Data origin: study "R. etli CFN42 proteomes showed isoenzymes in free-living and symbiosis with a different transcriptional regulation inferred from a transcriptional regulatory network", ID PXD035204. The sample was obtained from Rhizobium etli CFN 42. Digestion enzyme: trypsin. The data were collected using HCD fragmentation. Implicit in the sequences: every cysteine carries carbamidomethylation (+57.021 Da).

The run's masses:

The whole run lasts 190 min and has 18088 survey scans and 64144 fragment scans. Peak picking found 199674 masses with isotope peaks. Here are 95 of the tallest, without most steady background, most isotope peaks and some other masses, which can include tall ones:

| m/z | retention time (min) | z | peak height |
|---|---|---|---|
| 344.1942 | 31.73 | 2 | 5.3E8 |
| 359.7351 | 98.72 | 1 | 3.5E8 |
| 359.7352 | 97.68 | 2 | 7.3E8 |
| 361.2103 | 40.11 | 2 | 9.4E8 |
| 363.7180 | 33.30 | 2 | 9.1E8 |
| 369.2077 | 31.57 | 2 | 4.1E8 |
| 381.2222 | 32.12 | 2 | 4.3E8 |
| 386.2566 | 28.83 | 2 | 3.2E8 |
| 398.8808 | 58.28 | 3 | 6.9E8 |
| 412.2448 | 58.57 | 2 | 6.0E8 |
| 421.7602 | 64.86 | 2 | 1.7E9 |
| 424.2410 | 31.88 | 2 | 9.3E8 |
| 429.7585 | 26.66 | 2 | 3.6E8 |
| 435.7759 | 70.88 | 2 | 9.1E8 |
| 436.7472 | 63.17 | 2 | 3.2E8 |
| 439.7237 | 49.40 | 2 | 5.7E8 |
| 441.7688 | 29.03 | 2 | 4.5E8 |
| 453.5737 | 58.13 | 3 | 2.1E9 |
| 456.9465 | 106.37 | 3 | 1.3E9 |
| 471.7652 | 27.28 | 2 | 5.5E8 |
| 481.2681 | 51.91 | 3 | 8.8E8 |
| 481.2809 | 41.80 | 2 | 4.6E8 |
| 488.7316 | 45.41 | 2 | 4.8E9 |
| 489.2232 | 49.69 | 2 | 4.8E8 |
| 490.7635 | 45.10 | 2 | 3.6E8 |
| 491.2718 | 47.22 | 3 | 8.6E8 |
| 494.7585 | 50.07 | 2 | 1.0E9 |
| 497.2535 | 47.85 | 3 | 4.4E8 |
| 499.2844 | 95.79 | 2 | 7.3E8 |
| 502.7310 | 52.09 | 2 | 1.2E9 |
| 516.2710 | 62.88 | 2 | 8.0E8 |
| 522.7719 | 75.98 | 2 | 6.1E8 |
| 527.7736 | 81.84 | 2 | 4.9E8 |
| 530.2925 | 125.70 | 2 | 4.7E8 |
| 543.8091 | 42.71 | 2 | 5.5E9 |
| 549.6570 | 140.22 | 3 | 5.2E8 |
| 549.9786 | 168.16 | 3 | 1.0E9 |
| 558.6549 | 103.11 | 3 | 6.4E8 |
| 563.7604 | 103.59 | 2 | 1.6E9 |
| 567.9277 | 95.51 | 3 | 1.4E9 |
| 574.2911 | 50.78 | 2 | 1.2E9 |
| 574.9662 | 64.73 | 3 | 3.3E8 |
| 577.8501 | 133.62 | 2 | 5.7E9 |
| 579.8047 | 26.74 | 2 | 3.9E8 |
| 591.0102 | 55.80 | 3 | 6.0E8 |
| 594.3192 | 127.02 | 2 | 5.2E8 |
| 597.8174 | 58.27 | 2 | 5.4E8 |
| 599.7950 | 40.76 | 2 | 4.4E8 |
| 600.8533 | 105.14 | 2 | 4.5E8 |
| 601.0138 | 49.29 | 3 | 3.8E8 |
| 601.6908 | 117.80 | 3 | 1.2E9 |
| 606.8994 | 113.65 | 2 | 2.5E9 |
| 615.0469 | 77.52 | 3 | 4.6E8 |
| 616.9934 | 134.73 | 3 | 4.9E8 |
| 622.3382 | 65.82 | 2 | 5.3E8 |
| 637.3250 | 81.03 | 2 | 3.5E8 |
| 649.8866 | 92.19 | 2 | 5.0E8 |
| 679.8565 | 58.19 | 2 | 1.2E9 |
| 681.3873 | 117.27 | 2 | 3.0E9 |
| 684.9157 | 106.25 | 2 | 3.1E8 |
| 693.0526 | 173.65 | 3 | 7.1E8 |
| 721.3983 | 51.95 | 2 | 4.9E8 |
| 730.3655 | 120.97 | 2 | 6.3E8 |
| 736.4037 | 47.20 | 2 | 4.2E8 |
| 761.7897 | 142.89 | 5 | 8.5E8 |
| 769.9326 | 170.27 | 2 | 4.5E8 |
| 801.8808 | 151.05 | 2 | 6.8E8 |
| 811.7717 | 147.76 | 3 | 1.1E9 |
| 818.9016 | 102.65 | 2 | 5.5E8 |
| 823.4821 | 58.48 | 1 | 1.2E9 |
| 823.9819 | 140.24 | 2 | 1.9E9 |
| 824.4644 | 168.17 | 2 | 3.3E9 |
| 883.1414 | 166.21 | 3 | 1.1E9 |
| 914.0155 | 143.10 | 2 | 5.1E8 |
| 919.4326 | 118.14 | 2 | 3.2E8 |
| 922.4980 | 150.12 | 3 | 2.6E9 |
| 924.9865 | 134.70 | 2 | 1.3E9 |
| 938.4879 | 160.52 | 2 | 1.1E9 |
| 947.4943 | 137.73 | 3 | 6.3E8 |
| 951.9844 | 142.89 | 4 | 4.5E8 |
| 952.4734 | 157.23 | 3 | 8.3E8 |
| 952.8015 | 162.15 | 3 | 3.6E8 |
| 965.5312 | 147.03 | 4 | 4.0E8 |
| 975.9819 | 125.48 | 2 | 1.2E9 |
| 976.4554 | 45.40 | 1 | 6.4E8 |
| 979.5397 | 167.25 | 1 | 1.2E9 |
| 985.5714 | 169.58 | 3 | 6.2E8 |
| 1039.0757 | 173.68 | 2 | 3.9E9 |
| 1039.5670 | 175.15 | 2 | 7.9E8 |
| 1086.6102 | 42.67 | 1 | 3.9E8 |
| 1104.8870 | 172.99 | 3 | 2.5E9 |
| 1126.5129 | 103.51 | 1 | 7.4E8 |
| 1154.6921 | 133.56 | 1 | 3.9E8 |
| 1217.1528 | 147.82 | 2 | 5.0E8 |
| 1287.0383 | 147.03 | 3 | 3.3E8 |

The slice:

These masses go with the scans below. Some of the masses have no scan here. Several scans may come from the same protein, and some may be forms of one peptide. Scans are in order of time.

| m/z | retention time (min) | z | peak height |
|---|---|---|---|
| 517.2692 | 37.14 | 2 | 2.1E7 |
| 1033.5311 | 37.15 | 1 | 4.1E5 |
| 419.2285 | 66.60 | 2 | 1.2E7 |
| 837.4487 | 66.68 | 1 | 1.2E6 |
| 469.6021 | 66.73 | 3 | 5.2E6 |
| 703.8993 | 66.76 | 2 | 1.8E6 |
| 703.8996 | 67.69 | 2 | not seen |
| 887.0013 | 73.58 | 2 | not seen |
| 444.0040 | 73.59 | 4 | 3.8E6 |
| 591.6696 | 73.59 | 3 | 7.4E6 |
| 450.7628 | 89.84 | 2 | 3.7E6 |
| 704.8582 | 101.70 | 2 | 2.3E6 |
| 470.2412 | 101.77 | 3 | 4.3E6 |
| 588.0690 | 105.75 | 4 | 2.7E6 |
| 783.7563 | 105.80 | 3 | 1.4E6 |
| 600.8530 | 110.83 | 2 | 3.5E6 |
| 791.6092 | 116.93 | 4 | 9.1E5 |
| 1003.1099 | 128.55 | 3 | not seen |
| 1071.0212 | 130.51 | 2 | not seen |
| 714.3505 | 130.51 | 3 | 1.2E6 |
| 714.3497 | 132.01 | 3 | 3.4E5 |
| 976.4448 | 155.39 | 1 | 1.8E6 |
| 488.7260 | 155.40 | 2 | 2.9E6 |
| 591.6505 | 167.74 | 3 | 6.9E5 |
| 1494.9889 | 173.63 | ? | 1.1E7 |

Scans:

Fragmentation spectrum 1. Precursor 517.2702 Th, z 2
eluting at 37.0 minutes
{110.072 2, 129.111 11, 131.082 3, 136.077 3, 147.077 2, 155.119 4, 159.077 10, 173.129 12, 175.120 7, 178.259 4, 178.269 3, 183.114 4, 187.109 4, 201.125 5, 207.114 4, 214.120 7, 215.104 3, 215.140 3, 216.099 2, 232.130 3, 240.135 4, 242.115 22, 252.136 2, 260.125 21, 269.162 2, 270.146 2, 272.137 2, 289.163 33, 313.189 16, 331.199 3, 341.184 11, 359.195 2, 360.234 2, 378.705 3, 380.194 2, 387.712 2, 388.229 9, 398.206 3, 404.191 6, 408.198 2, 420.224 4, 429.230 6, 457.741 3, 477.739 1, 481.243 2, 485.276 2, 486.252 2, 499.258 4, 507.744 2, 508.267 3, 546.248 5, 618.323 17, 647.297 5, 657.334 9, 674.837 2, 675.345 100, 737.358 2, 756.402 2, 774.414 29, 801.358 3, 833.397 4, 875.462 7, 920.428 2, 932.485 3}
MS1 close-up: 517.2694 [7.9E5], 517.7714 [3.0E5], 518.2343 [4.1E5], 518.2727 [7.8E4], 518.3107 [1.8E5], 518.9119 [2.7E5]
Explained peaks:
ion	m/z
y1	175.120
y2	289.163
y3	404.191
y5	618.323
y6	675.345
y7	774.414
y7++	387.712
y8	875.462
y9	932.485
b2	159.077
b3	260.125
b4	359.195
y2-NH3	272.137
y6-H2O	657.334
y7-H2O	756.402
y7-H2O++	378.705
y8-H2O++	429.230
y9-H2O++	457.741
b3-H2O	242.115
b4-H2O	341.184
b5-H2O	398.206
b6-H2O	499.258
a2	131.082
a3	232.130
a4	331.199
prec-H2O++	508.267
internal-TV-CO	173.129
internal-TV-H2O	183.114
internal-TV	201.125
internal-TI	215.140
Rank 1: TGTVGTIDNR [99%]
From: AMP nucleosidase (amn, Q2KAK4)

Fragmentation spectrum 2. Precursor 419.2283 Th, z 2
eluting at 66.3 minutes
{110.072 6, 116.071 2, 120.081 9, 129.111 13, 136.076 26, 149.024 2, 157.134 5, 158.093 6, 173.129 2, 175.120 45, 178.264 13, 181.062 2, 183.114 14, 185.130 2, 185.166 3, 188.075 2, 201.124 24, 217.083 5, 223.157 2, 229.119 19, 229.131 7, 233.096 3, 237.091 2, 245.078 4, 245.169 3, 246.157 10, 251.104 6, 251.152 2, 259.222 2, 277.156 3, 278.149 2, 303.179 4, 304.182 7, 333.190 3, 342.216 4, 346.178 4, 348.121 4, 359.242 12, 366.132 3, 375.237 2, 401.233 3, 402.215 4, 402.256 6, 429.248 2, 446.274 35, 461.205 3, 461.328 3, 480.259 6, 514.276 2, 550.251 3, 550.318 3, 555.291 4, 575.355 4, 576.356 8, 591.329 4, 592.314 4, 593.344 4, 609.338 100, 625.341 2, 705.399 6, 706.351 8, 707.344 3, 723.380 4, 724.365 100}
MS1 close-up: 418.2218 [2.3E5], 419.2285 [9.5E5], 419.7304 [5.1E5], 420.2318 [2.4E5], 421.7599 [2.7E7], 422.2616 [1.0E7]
Explained peaks:
ion	m/z
y1	175.120
y2	246.157
y3	359.242
y4	446.274
y5	609.338
y6	724.365
b2	229.119
y1-NH3	158.093
y2-NH3	229.131
y3-NH3	342.216
y4-NH3	429.248
y5-H2O	591.329
y5-NH3	592.314
y6-H2O	706.351
y6-NH3	707.344
b4-H2O	461.205
a2	201.124
internal-LA-CO	157.134
internal-LA	185.130
internal-YS	251.104
internal-DYS-H2O	348.121
internal-DYS	366.132
imm(Y)	136.076
Rank 1: IDYSLAR [99%]
From: AMP nucleosidase (amn, Q2KAK4)

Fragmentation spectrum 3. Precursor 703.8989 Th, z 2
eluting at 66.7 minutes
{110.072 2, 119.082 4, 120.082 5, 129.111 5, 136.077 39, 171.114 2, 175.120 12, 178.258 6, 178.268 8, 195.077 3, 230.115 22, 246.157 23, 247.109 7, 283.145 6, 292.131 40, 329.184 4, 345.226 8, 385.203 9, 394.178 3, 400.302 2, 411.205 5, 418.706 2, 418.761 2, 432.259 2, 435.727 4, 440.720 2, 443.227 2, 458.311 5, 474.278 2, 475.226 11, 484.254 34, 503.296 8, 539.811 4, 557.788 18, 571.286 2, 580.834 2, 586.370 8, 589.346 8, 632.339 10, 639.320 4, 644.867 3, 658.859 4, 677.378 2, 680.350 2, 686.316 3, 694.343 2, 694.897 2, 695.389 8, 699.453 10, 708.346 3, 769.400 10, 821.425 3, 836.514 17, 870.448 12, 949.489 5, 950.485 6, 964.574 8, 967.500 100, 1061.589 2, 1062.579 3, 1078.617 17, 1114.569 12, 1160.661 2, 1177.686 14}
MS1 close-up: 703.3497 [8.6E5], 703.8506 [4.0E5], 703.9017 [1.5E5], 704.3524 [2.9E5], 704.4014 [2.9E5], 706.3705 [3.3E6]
Explained peaks:
ion	m/z
y1	175.120
y3	345.226
y4	458.311
y5	586.370
y6	699.453
y7	836.514
y7++	418.761
y8	964.574
y9	1078.617
y9++	539.811
y10	1177.686
y10++	589.346
b2	230.115
b3	329.184
b4	443.227
b5	571.286
b6	708.346
b7	821.425
b8	949.489
b9	1062.579
y8-NH3++	474.278
y9-NH3	1061.589
y10-NH3	1160.661
y10-NH3++	580.834
y11-NH3++	644.867
a6	680.350
prec-H2O++	694.897
prec-NH3++	695.389
imm(H)	110.072
b8 M+1	950.485
Rank 1: TQVNQHLQIGIR [99%]
From: AMP nucleosidase (amn, Q2KAK4)
Further peaks fit a co-eluting peptide: GAYFPTHEASGLR (2+, m/z 703.35): b3 292.131, y4 432.259, y5 503.296, y6 632.339, y7 769.400, y8 870.448, y9 967.500, y10 1114.569

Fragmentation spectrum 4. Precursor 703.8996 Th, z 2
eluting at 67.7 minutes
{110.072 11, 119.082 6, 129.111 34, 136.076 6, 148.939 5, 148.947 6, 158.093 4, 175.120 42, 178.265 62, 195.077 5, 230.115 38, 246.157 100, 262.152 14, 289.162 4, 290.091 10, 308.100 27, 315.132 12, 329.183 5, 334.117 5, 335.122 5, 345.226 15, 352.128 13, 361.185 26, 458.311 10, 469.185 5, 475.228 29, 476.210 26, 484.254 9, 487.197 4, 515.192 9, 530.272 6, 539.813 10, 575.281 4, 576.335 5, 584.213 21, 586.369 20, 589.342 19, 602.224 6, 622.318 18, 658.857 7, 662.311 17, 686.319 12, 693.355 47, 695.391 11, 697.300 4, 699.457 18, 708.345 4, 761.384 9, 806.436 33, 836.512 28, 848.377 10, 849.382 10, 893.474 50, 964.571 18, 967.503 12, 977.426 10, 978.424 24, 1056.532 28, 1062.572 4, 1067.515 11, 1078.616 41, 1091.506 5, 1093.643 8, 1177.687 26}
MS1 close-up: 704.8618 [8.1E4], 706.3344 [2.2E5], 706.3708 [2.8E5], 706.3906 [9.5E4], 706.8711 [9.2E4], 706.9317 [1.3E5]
Same precursor as scan 3. Recurring here: that scan's y5, y6, y7, y8, y9, y9++, y10 and y10++.
Explained peaks:
ion	m/z
y1	175.120
y3	345.226
y4	458.311
y5	586.369
y6	699.457
y7	836.512
y8	964.571
y9	1078.616
y9++	539.813
y10	1177.687
y10++	589.342
b2	230.115
b3	329.183
b6	708.345
b9	1062.572
y1-NH3	158.093
prec-NH3++	695.391
imm(H)	110.072
Rank 1: TQVNQHLQIGIR [99%]
From: AMP nucleosidase (amn, Q2KAK4)

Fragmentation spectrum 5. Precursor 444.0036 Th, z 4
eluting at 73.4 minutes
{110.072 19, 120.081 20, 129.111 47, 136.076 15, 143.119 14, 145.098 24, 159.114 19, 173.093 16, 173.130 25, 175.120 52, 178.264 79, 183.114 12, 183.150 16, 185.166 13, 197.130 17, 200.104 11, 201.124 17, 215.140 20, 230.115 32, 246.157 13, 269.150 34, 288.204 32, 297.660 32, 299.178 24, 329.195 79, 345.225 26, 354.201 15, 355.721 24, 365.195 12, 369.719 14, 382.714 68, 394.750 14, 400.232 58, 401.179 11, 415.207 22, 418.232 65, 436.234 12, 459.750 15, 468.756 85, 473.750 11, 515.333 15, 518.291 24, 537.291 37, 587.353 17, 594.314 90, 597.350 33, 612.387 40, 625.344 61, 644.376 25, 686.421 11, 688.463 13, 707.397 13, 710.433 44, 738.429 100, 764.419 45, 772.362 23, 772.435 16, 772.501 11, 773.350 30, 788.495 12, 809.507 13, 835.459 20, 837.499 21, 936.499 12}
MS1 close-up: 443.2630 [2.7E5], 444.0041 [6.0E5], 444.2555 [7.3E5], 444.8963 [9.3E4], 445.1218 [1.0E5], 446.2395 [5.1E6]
Explained peaks:
ion	m/z
y1	175.120
y3	329.195
y4	400.232
y5	537.291
y5++	269.150
y6	594.314
y6++	297.660
y7	707.397
y7++	354.201
y8	764.419
y8++	382.714
y9	835.459
y9++	418.232
y10	936.499
y10++	468.756
y11++	518.291
b4	415.207
b6	625.344
b7	738.429
b7++	369.719
b8	837.499
y10-H2O++	459.750
a6	597.350
a7	710.433
a8	809.507
internal-TA-CO	145.098
internal-TA	173.093
internal-VT-CO	173.130
internal-VT-H2O	183.114
internal-VT	201.124
internal-TAG	230.115
internal-GLGH	365.195
imm(H)	110.072
Rank 1: GSNRPLLVTAGLGHAPGR [99%]
From: Nucleoside-diphosphate-sugar epimerase dehydratase protein (RHE_CH02628, Q2K6Y6)

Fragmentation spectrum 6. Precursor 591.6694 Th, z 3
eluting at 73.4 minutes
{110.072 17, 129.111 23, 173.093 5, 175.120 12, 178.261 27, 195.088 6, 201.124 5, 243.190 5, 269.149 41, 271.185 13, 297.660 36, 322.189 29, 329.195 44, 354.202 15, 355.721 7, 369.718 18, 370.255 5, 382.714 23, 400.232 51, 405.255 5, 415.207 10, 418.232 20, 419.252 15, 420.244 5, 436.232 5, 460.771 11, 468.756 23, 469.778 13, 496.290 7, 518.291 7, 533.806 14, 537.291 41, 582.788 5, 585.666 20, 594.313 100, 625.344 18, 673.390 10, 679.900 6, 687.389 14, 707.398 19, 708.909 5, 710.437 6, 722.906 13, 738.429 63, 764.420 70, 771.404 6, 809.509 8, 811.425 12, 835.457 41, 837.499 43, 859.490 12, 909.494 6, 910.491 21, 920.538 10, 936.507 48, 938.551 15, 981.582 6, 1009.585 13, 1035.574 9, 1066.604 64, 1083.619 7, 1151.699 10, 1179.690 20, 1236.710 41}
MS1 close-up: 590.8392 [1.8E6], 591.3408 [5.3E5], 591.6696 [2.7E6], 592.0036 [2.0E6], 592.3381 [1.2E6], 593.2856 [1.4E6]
Same neutral mass as scan 5, at another charge and at about the same time. Recurring here: that scan's y7++, y8, y8++, y9, y9++, y10, y10++ and y11++.
Explained peaks:
ion	m/z
y1	175.120
y3	329.195
y4	400.232
y5	537.291
y5++	269.149
y6	594.313
y6++	297.660
y7	707.398
y7++	354.202
y8	764.420
y8++	382.714
y9	835.457
y9++	418.232
y10	936.507
y10++	468.756
y11	1035.574
y11++	518.291
y14++	679.900
b4	415.207
b6	625.344
b7	738.429
b7++	369.718
b8	837.499
b8++	419.252
b9	938.551
b9++	469.778
b10	1009.585
b11	1066.604
b11++	533.806
b12	1179.690
b13	1236.710
b14++	687.389
b15++	722.906
b9-H2O	920.538
b9-H2O++	460.771
b10-H2O++	496.290
a7	710.437
a10	981.582
a12	1151.699
prec-H2O+++	585.666
internal-TA	173.093
internal-GH	195.088
internal-VT	201.124
imm(H)	110.072
Rank 1: GSNRPLLVTAGLGHAPGR [99%]
From: Nucleoside-diphosphate-sugar epimerase dehydratase protein (RHE_CH02628, Q2K6Y6)

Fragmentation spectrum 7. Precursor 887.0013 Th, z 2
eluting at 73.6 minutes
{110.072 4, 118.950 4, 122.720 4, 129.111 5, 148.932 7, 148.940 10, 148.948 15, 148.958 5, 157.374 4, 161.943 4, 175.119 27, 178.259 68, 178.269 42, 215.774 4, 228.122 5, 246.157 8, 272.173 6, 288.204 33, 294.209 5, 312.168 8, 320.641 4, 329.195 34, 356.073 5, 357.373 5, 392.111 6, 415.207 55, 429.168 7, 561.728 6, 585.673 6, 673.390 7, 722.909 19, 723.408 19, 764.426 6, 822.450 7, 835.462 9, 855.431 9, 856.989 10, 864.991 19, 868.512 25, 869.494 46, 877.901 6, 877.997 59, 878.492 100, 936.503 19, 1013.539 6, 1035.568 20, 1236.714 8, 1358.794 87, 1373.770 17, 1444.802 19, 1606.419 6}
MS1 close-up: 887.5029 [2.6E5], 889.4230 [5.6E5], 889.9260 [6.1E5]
The same neutral mass as scan 6, at another charge and at about the same time. Recurring here: scan 6's b13, b15++, y1, y3, y8, y9, y10 and y11.
Explained peaks:
ion	m/z
y1	175.119
y3	329.195
y8	764.426
y9	835.462
y10	936.503
y11	1035.568
y14	1358.794
b4	415.207
b13	1236.714
b14	1373.770
b15	1444.802
b15++	722.909
y3-NH3	312.168
prec-H2O++	877.997
prec-NH3++	878.492
imm(H)	110.072
b15++ M+1	723.408
Rank 1: GSNRPLLVTAGLGHAPGR [99%]
From: Nucleoside-diphosphate-sugar epimerase dehydratase protein (RHE_CH02628, Q2K6Y6)

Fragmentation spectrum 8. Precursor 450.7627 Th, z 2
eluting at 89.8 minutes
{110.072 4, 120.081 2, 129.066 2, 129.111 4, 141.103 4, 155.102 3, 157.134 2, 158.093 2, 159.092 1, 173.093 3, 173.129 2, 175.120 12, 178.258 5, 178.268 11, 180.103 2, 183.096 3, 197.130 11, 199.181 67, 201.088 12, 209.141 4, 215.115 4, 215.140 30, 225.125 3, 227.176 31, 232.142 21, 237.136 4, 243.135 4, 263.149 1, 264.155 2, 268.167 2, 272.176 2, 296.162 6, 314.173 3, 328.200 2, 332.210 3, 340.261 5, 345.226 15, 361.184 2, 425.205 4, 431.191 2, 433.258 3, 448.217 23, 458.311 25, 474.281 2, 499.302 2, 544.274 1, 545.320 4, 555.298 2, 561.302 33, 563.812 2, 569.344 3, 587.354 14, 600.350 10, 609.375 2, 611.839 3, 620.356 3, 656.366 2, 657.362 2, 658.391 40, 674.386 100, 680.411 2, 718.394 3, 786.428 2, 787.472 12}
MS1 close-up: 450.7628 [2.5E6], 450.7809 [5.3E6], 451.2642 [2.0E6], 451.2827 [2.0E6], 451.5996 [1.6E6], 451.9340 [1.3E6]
Explained peaks:
ion	m/z
y1	175.120
y2	232.142
y3	345.226
y4	458.311
y5	587.354
y6	658.391
b2	243.135
b3	314.173
y1-NH3	158.093
y2-NH3	215.115
y3-NH3	328.200
y5-H2O	569.344
b2-H2O	225.125
b3-H2O	296.162
b4-H2O	425.205
a2	215.140
Rank 1: EIAELIGR [99%]
From: Nucleoside-diphosphate-sugar epimerase dehydratase protein (RHE_CH02628, Q2K6Y6)

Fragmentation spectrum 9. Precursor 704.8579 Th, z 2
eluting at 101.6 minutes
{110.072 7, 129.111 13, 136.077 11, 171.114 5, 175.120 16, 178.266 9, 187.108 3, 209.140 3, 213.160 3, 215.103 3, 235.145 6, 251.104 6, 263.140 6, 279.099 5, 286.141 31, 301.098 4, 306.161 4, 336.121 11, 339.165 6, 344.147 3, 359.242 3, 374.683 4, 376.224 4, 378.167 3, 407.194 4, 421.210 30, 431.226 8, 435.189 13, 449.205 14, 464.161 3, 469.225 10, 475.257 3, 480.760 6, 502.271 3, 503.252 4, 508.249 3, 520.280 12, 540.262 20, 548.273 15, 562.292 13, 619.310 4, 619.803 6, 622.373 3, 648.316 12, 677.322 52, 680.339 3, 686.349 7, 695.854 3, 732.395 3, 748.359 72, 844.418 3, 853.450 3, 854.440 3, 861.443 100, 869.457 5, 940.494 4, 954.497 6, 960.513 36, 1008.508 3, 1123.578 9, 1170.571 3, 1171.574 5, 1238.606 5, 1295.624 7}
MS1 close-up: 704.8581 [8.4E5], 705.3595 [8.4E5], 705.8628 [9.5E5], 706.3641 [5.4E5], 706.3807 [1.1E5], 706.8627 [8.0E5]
Explained peaks:
ion	m/z
y1	175.120
y2	306.161
y3	469.225
y4	540.262
y5	677.322
y6	748.359
y6++	374.683
y7	861.443
y7++	431.226
y8	960.513
y8++	480.760
y9	1123.578
y9++	562.292
y10	1238.606
y10++	619.803
y11	1295.624
y11++	648.316
b2	171.114
b3	286.141
b4	449.205
b5	548.273
b7	732.395
b8	869.457
b9	940.494
y7-NH3	844.418
a4	421.210
a5	520.280
prec-H2O++	695.854
internal-VL	213.160
internal-YV-CO	235.145
internal-DY-CO	251.104
internal-YV	263.140
internal-DY	279.099
internal-GDY	336.121
internal-YVL	376.224
internal-DYV	378.167
internal-GDYV	435.189
imm(H)	110.072
imm(Y)	136.077
Rank 1: LGDYVLAHAYMR [99%]
From: AMP nucleosidase (amn, Q2KAK4)

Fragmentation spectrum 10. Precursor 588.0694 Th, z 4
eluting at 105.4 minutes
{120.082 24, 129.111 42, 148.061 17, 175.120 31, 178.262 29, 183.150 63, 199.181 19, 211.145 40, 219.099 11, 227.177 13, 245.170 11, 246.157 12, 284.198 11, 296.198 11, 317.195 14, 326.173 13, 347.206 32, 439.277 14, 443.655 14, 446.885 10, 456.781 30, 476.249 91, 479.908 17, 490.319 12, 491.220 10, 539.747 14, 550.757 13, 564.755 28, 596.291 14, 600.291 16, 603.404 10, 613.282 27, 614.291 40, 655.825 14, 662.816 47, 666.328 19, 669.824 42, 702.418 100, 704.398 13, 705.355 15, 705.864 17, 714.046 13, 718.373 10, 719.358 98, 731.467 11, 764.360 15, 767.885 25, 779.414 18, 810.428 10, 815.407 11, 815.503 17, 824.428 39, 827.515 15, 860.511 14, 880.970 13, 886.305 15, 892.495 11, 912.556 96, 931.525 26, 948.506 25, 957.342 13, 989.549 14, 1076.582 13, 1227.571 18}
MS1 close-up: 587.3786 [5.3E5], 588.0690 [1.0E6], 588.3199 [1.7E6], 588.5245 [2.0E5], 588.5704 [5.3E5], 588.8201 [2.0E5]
Explained peaks:
ion	m/z
y1	175.120
y2	246.157
y3	347.206
y4	476.249
y6	702.418
y7	815.503
y8	912.556
y8++	456.781
b2	211.145
b12++	596.291
b13++	669.824
b13+++	446.885
b14++	719.358
b14+++	479.908
b15++	767.885
b16++	824.428
b17++	880.970
a2	183.150
internal-IL-CO	199.181
internal-IL	227.177
imm(F)	120.082
Rank 1: LPPSVHGHGDHGFVPILIETAR [99%]
From: Nucleoside-diphosphate-sugar epimerase dehydratase protein (RHE_CH02628, Q2K6Y6)

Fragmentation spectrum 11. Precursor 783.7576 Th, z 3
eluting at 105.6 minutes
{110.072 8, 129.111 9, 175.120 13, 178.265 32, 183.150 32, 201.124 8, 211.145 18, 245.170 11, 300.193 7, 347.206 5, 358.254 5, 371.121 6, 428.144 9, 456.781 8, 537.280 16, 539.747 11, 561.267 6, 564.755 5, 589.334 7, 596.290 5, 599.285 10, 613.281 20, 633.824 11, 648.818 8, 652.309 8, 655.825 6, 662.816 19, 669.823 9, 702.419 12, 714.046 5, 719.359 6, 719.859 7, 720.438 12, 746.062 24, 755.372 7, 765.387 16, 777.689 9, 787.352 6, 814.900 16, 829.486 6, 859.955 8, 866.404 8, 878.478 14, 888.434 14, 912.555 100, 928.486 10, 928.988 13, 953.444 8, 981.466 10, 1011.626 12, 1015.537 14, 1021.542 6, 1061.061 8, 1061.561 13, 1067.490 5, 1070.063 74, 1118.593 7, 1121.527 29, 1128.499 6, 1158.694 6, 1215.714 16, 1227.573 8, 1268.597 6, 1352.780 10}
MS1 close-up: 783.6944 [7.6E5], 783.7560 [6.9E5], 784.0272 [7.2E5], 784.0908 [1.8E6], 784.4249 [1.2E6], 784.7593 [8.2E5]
Same neutral mass as scan 10, at another charge and at about the same time. Shared peaks include that scan's b12++, b13++, b14++, y1, y3, y6, y8 and y8++.
Explained peaks:
ion	m/z
y1	175.120
y3	347.206
y5	589.334
y6	702.419
y8	912.555
y8++	456.781
y9	1011.626
y10	1158.694
y11	1215.714
y12	1352.780
y16++	859.955
y17++	928.486
y19++	1021.542
y20++	1070.063
y21++	1118.593
y21+++	746.062
b2	211.145
b12++	596.290
b13++	669.823
b14++	719.359
y20-H2O++	1061.061
y20-NH3++	1061.561
a2	183.150
imm(H)	110.072
b14++ M+1	719.859
y17++ M+1	928.988
Rank 1: LPPSVHGHGDHGFVPILIETAR [99%]
From: Nucleoside-diphosphate-sugar epimerase dehydratase protein (RHE_CH02628, Q2K6Y6)

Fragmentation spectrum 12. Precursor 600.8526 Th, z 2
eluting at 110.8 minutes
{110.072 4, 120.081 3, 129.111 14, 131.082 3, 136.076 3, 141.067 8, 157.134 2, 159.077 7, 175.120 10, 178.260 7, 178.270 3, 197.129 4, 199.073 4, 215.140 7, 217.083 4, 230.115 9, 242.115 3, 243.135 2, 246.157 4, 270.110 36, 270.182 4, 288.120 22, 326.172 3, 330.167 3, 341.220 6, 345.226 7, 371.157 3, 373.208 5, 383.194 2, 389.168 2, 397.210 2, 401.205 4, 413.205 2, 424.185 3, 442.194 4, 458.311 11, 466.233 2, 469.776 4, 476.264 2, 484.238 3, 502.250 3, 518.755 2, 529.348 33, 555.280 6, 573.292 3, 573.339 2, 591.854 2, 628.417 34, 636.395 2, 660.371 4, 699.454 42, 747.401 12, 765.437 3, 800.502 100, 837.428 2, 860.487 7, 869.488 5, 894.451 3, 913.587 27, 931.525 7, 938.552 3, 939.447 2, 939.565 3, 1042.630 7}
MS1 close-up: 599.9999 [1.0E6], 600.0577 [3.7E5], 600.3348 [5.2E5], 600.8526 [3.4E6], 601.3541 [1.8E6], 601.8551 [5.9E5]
Explained peaks:
ion	m/z
y1	175.120
y2	246.157
y3	345.226
y4	458.311
y5	529.348
y6	628.417
y7	699.454
y8	800.502
y9	913.587
y10	1042.630
b2	159.077
b3	288.120
b4	401.205
b5	502.250
b6	573.292
b2-H2O	141.067
b3-H2O	270.110
b4-H2O	383.194
b5-H2O	484.238
b6-H2O	555.280
a2	131.082
a4	373.208
prec-H2O++	591.854
internal-IT-H2O	197.129
internal-SE-H2O	199.073
internal-IT	215.140
internal-SE	217.083
internal-EI	243.135
internal-SEI	330.167
Rank 1: ASEITAVALVAR [99%]
From: Nucleoside-diphosphate-sugar epimerase dehydratase protein (RHE_CH02628, Q2K6Y6)

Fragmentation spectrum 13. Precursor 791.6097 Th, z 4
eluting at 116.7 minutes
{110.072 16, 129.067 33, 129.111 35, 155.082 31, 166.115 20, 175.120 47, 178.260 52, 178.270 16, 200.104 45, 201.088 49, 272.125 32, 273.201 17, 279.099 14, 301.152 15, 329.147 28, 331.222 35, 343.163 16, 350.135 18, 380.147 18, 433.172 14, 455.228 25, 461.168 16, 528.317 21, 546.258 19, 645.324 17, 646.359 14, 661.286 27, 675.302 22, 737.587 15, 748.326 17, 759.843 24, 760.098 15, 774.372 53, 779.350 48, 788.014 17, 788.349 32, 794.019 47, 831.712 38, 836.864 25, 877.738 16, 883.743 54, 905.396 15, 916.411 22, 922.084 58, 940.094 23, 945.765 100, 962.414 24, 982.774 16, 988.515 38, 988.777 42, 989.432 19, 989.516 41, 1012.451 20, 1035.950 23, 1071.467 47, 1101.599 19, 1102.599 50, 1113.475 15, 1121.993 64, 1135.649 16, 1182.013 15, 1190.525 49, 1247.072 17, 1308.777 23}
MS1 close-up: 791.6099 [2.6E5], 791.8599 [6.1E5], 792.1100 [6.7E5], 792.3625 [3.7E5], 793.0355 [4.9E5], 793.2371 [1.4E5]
Explained peaks:
ion	m/z
y1	175.120
y2	331.222
y2++	166.115
y13++	779.350
y14++	836.864
y15++	905.396
y16++	962.414
y17++	1035.950
y18++	1071.467
y19++	1121.993
y19+++	748.326
y20++	1190.525
y20+++	794.019
y21++	1247.072
y21+++	831.712
y23+++	883.743
y24+++	922.084
y25+++	945.765
y26+++	988.777
y27+++	1012.451
b2	129.067
b3	200.104
b4	329.147
y19-NH3++	1113.475
y20-NH3++	1182.013
a4	301.152
internal-AE	201.088
internal-AAE	272.125
internal-AAEA	343.163
internal-DFS	350.135
imm(H)	110.072
Rank 1: GAAEADGVIHTAFNHDFSNFAENCAADRR [99%]
From: Nucleoside-diphosphate-sugar epimerase dehydratase protein (RHE_CH02628, Q2K6Y6)

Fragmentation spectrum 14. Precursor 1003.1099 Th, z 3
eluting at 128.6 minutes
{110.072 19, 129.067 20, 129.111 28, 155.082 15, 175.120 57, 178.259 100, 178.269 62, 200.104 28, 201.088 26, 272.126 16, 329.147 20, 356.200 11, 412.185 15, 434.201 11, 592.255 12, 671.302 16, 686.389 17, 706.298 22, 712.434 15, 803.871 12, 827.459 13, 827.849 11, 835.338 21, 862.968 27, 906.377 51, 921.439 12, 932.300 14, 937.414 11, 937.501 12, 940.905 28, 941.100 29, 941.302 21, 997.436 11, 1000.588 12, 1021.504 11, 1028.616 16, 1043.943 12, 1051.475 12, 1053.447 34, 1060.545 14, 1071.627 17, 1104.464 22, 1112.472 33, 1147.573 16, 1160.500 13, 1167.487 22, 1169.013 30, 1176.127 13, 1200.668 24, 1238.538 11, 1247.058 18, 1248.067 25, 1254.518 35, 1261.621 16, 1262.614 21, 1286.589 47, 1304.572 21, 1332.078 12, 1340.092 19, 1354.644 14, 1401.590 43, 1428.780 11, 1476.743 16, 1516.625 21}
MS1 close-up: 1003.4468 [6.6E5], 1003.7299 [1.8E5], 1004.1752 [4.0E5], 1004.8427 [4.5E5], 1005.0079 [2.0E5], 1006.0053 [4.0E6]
Compared with scan 13, the neutral mass is about 156.10 Da lighter. Shared peaks include scan 13's b2, b3, b4 and y1. Shifted by that mass, divided by the ion's charge: that scan's y19++ to 1043.943 (y18++ here), y20++ to 1112.472 (y19++ here), y21++ to 1169.013 (y20++ here).
Explained peaks:
ion	m/z
y1	175.120
y5	592.255
y6	706.298
y7	835.338
y8	906.377
y9	1053.447
y10	1167.487
y11	1254.518
y12	1401.590
y13	1516.625
y18++	1043.943
y19++	1112.472
y20++	1169.013
y22++	1247.058
y23++	1304.572
y24++	1340.092
b2	129.067
b3	200.104
b4	329.147
b8	671.302
b10	921.439
b14	1354.644
b16++	803.871
b20++	1051.475
y20-NH3++	1160.500
y22-NH3++	1238.538
prec-NH3+++	997.436
internal-AE	201.088
internal-AAE	272.126
imm(H)	110.072
Rank 1: GAAEADGVIHTAFNHDFSNFAENCAADR [99%]
From: Nucleoside-diphosphate-sugar epimerase dehydratase protein (RHE_CH02628, Q2K6Y6)

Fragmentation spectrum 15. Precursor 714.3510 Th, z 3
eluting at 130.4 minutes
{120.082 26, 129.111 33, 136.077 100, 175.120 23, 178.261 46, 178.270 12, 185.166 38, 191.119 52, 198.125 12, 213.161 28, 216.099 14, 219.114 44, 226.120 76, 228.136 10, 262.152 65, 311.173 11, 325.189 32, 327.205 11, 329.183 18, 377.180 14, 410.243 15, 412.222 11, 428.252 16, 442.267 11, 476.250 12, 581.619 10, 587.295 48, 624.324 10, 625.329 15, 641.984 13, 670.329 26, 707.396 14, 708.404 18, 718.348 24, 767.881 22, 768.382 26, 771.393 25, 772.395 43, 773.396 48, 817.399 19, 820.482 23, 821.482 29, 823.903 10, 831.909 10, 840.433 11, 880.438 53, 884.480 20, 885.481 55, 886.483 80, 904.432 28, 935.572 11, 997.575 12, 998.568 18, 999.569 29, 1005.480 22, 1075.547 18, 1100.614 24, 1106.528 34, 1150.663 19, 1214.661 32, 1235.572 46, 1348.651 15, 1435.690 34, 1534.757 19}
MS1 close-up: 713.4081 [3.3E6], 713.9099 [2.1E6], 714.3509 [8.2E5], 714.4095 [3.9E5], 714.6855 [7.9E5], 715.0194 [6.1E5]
Explained peaks:
ion	m/z
y1	175.120
y2	262.152
y3	377.180
y4	476.250
y6	670.329
y7	817.399
y8	904.432
y9	1005.480
y10	1106.528
y11	1235.572
y12	1348.651
y13	1435.690
y13++	718.348
y14	1534.757
y14++	767.881
y15++	831.909
y16++	880.438
y16+++	587.295
b2	219.114
a2	191.119
internal-PQV	325.189
internal-PQVS	412.222
internal-QVSI	428.252
imm(F)	120.082
imm(Y)	136.077
y14++ M+1	768.382
Rank 1: AFYPQVSIETTSFGHVDSR [99%]
From: AMP nucleosidase (amn, Q2KAK4)

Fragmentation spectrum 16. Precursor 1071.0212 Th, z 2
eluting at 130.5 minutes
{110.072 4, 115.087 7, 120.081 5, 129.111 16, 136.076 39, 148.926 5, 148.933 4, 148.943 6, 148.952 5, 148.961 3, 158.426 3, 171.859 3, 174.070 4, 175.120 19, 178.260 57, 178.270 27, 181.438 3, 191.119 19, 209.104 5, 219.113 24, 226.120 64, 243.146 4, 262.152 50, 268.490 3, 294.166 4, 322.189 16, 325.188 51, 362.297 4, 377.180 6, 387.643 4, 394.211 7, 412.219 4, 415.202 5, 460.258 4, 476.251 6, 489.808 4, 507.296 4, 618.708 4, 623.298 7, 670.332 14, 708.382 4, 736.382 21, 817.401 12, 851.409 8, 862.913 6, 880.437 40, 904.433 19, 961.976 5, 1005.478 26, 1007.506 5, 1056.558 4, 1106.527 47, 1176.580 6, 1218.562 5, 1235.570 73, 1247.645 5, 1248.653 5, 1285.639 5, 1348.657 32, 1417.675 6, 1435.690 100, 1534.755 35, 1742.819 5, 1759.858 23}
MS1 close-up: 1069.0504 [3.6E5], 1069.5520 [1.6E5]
Same neutral mass as scan 15, in a different charge state and at about the same time. The peaks in common include scan 15's y8, y9, y10, y11, y12, y13, y14 and y16++.
Explained peaks:
ion	m/z
y1	175.120
y2	262.152
y3	377.180
y4	476.251
y6	670.332
y7	817.401
y8	904.433
y9	1005.478
y10	1106.527
y11	1235.570
y12	1348.657
y13	1435.690
y14	1534.755
y16	1759.858
y16++	880.437
y17++	961.976
b2	219.113
y13-H2O	1417.675
y16-NH3	1742.819
a2	191.119
internal-PQ	226.120
internal-PQV	325.188
internal-PQVS	412.219
imm(H)	110.072
imm(F)	120.081
imm(Y)	136.076
Rank 1: AFYPQVSIETTSFGHVDSR [99%]
From: AMP nucleosidase (amn, Q2KAK4)

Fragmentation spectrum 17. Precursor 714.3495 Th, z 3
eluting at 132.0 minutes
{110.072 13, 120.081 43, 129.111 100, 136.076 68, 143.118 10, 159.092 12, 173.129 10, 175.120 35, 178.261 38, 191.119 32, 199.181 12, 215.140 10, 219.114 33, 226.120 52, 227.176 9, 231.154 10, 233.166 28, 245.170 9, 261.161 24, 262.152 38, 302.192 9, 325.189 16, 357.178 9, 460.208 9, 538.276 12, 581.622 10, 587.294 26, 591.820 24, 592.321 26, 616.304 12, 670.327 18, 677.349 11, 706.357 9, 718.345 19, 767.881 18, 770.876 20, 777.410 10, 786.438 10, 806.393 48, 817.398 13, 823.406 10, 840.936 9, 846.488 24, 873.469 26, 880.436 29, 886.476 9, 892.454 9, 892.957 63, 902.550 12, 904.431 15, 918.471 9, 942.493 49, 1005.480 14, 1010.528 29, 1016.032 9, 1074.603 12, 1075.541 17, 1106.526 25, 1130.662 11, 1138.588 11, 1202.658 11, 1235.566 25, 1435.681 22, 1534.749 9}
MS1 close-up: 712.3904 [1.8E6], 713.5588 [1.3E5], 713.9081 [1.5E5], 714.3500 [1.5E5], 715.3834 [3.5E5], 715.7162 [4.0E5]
The same neutral mass as scan 16, at another charge. The peaks in common include that scan's y7, y8, y9, y10, y11, y13, y14 and y16++.
Explained peaks:
ion	m/z
y1	175.120
y2	262.152
y6	670.327
y7	817.398
y8	904.431
y9	1005.480
y10	1106.526
y11	1235.566
y13	1435.681
y13++	718.345
y14	1534.749
y14++	767.881
y16++	880.436
y16+++	587.294
b2	219.114
b6	706.357
y15-NH3++	823.406
a2	191.119
internal-PQV	325.189
imm(H)	110.072
imm(F)	120.081
imm(Y)	136.076
Rank 1: AFYPQVSIETTSFGHVDSR [99%]
From: AMP nucleosidase (amn, Q2KAK4)

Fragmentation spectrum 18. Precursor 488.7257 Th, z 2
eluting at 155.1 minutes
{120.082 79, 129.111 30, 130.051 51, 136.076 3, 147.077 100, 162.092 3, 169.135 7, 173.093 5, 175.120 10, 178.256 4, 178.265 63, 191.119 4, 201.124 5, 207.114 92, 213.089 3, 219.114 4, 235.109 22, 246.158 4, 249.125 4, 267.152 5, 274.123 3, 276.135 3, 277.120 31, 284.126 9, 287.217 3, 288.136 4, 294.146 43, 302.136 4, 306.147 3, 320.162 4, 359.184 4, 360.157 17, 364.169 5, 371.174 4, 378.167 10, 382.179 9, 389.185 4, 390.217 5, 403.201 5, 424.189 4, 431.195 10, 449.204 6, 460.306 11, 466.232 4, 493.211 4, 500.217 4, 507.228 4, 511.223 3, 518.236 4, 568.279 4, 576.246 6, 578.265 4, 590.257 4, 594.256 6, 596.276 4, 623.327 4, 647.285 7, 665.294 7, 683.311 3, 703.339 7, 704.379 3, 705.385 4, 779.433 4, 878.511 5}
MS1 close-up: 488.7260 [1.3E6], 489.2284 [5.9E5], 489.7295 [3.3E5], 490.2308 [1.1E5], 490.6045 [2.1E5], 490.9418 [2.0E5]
Explained peaks:
ion	m/z
y1	147.077
y2	294.146
y4	466.232
b2	235.109
b3	382.179
b4	511.223
b6	683.311
y1-NH3	130.051
y2-H2O	276.135
y2-NH3	277.120
y4-NH3	449.204
b3-H2O	364.169
b4-H2O	493.211
b5-H2O	594.256
b6-H2O	665.294
a2	207.114
internal-TA	173.093
internal-AF-CO	191.119
internal-AF	219.114
internal-ETA-H2O	284.126
internal-ETA	302.136
internal-TAF	320.162
internal-FET-H2O	360.157
internal-FET	378.167
internal-FFE	424.189
imm(F)	120.082
Rank 1: SFFETAFQ [99%]
From: AMP nucleosidase (amn, Q2KAK4)

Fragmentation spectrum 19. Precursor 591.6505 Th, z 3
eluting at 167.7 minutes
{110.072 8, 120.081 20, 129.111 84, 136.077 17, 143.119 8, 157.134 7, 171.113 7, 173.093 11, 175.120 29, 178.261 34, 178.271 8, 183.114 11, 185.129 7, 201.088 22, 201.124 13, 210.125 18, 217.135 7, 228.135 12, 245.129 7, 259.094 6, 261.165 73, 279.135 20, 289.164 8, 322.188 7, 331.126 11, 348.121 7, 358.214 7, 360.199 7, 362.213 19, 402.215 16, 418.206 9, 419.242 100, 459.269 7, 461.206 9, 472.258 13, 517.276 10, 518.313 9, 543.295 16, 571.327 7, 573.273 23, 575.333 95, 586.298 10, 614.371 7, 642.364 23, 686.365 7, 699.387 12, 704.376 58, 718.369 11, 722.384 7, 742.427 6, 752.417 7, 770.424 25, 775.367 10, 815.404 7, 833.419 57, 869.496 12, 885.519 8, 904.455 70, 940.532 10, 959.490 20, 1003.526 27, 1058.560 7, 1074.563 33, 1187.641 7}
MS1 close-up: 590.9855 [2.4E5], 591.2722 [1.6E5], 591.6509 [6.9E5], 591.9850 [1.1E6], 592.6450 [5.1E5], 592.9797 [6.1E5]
Explained peaks:
ion	m/z
y1	175.120
y2	322.188
y3	419.242
y3++	210.125
y4	518.313
y5	575.333
y6	704.376
y7	833.419
y8	904.455
y9	1003.526
y10	1074.563
y11	1187.641
b3	228.135
b7	586.298
b8	699.387
b9	770.424
b10	869.496
b11	940.532
y3-NH3	402.215
y6-H2O	686.365
y7-H2O	815.404
b9-H2O	752.417
a9	742.427
internal-AV-CO	143.119
internal-LA-CO	157.134
internal-AV	171.113
internal-AE-CO	173.093
internal-LA	185.129
internal-AE	201.088
internal-PF-CO	217.135
internal-PF	245.129
internal-EE	259.094
internal-PFL	358.214
imm(F)	120.081
Rank 1: GAVGGPFLAVAEEGVPFR [99%]
From: Nucleoside-diphosphate-sugar epimerase dehydratase protein (RHE_CH02628, Q2K6Y6)

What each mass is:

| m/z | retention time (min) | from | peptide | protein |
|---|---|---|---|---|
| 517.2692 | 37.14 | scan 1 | TGTVGTIDNR | amn |
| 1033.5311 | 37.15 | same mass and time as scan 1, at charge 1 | TGTVGTIDNR | amn |
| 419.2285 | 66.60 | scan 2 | IDYSLAR | amn |
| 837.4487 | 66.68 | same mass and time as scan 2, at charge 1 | IDYSLAR | amn |
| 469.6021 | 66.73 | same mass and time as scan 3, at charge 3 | TQVNQHLQIGIR | amn |
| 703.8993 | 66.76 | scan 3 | TQVNQHLQIGIR | amn |
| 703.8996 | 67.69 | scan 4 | TQVNQHLQIGIR | amn |
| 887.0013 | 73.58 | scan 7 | GSNRPLLVTAGLGHAPGR | Nucleoside-diphosphate-sugar epimerase dehydratase protein (Q2K6Y6) |
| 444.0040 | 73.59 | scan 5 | GSNRPLLVTAGLGHAPGR | Nucleoside-diphosphate-sugar epimerase dehydratase protein (Q2K6Y6) |
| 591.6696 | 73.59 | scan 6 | GSNRPLLVTAGLGHAPGR | Nucleoside-diphosphate-sugar epimerase dehydratase protein (Q2K6Y6) |
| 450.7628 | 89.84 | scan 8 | EIAELIGR | Nucleoside-diphosphate-sugar epimerase dehydratase protein (Q2K6Y6) |
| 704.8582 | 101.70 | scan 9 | LGDYVLAHAYMR | amn |
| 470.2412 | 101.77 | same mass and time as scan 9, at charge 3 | LGDYVLAHAYMR | amn |
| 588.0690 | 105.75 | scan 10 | LPPSVHGHGDHGFVPILIETAR | Nucleoside-diphosphate-sugar epimerase dehydratase protein (Q2K6Y6) |
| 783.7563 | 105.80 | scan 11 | LPPSVHGHGDHGFVPILIETAR | Nucleoside-diphosphate-sugar epimerase dehydratase protein (Q2K6Y6) |
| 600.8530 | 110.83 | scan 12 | ASEITAVALVAR | Nucleoside-diphosphate-sugar epimerase dehydratase protein (Q2K6Y6) |
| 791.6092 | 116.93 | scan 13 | GAAEADGVIHTAFNHDFSNFAENCAADRR | Nucleoside-diphosphate-sugar epimerase dehydratase protein (Q2K6Y6) |
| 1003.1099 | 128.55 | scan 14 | GAAEADGVIHTAFNHDFSNFAENCAADR | Nucleoside-diphosphate-sugar epimerase dehydratase protein (Q2K6Y6) |
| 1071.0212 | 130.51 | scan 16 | AFYPQVSIETTSFGHVDSR | amn |
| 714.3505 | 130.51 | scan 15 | AFYPQVSIETTSFGHVDSR | amn |
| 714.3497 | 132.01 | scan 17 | AFYPQVSIETTSFGHVDSR | amn |
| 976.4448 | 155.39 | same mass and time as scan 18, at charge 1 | SFFETAFQ | amn |
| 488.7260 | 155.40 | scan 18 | SFFETAFQ | amn |
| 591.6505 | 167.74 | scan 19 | GAVGGPFLAVAEEGVPFR | Nucleoside-diphosphate-sugar epimerase dehydratase protein (Q2K6Y6) |
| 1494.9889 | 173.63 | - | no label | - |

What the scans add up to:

- Scans 1, 2, 3, 4, 9, 15, 16, 17 and 18: 6 peptides of AMP nucleosidase (amn, Q2KAK4). These scans cover residues 64-82, 195-201, 329-340, 386-395, 462-473 and 493-500 of its 500 residues.
- Scans 5, 6, 7, 8, 10, 11, 12, 13, 14 and 19: 7 peptides of Nucleoside-diphosphate-sugar epimerase dehydratase protein (RHE_CH02628, Q2K6Y6). These scans cover residues 61-89, 100-117, 135-146, 155-176 and 210-235 of its 296 residues.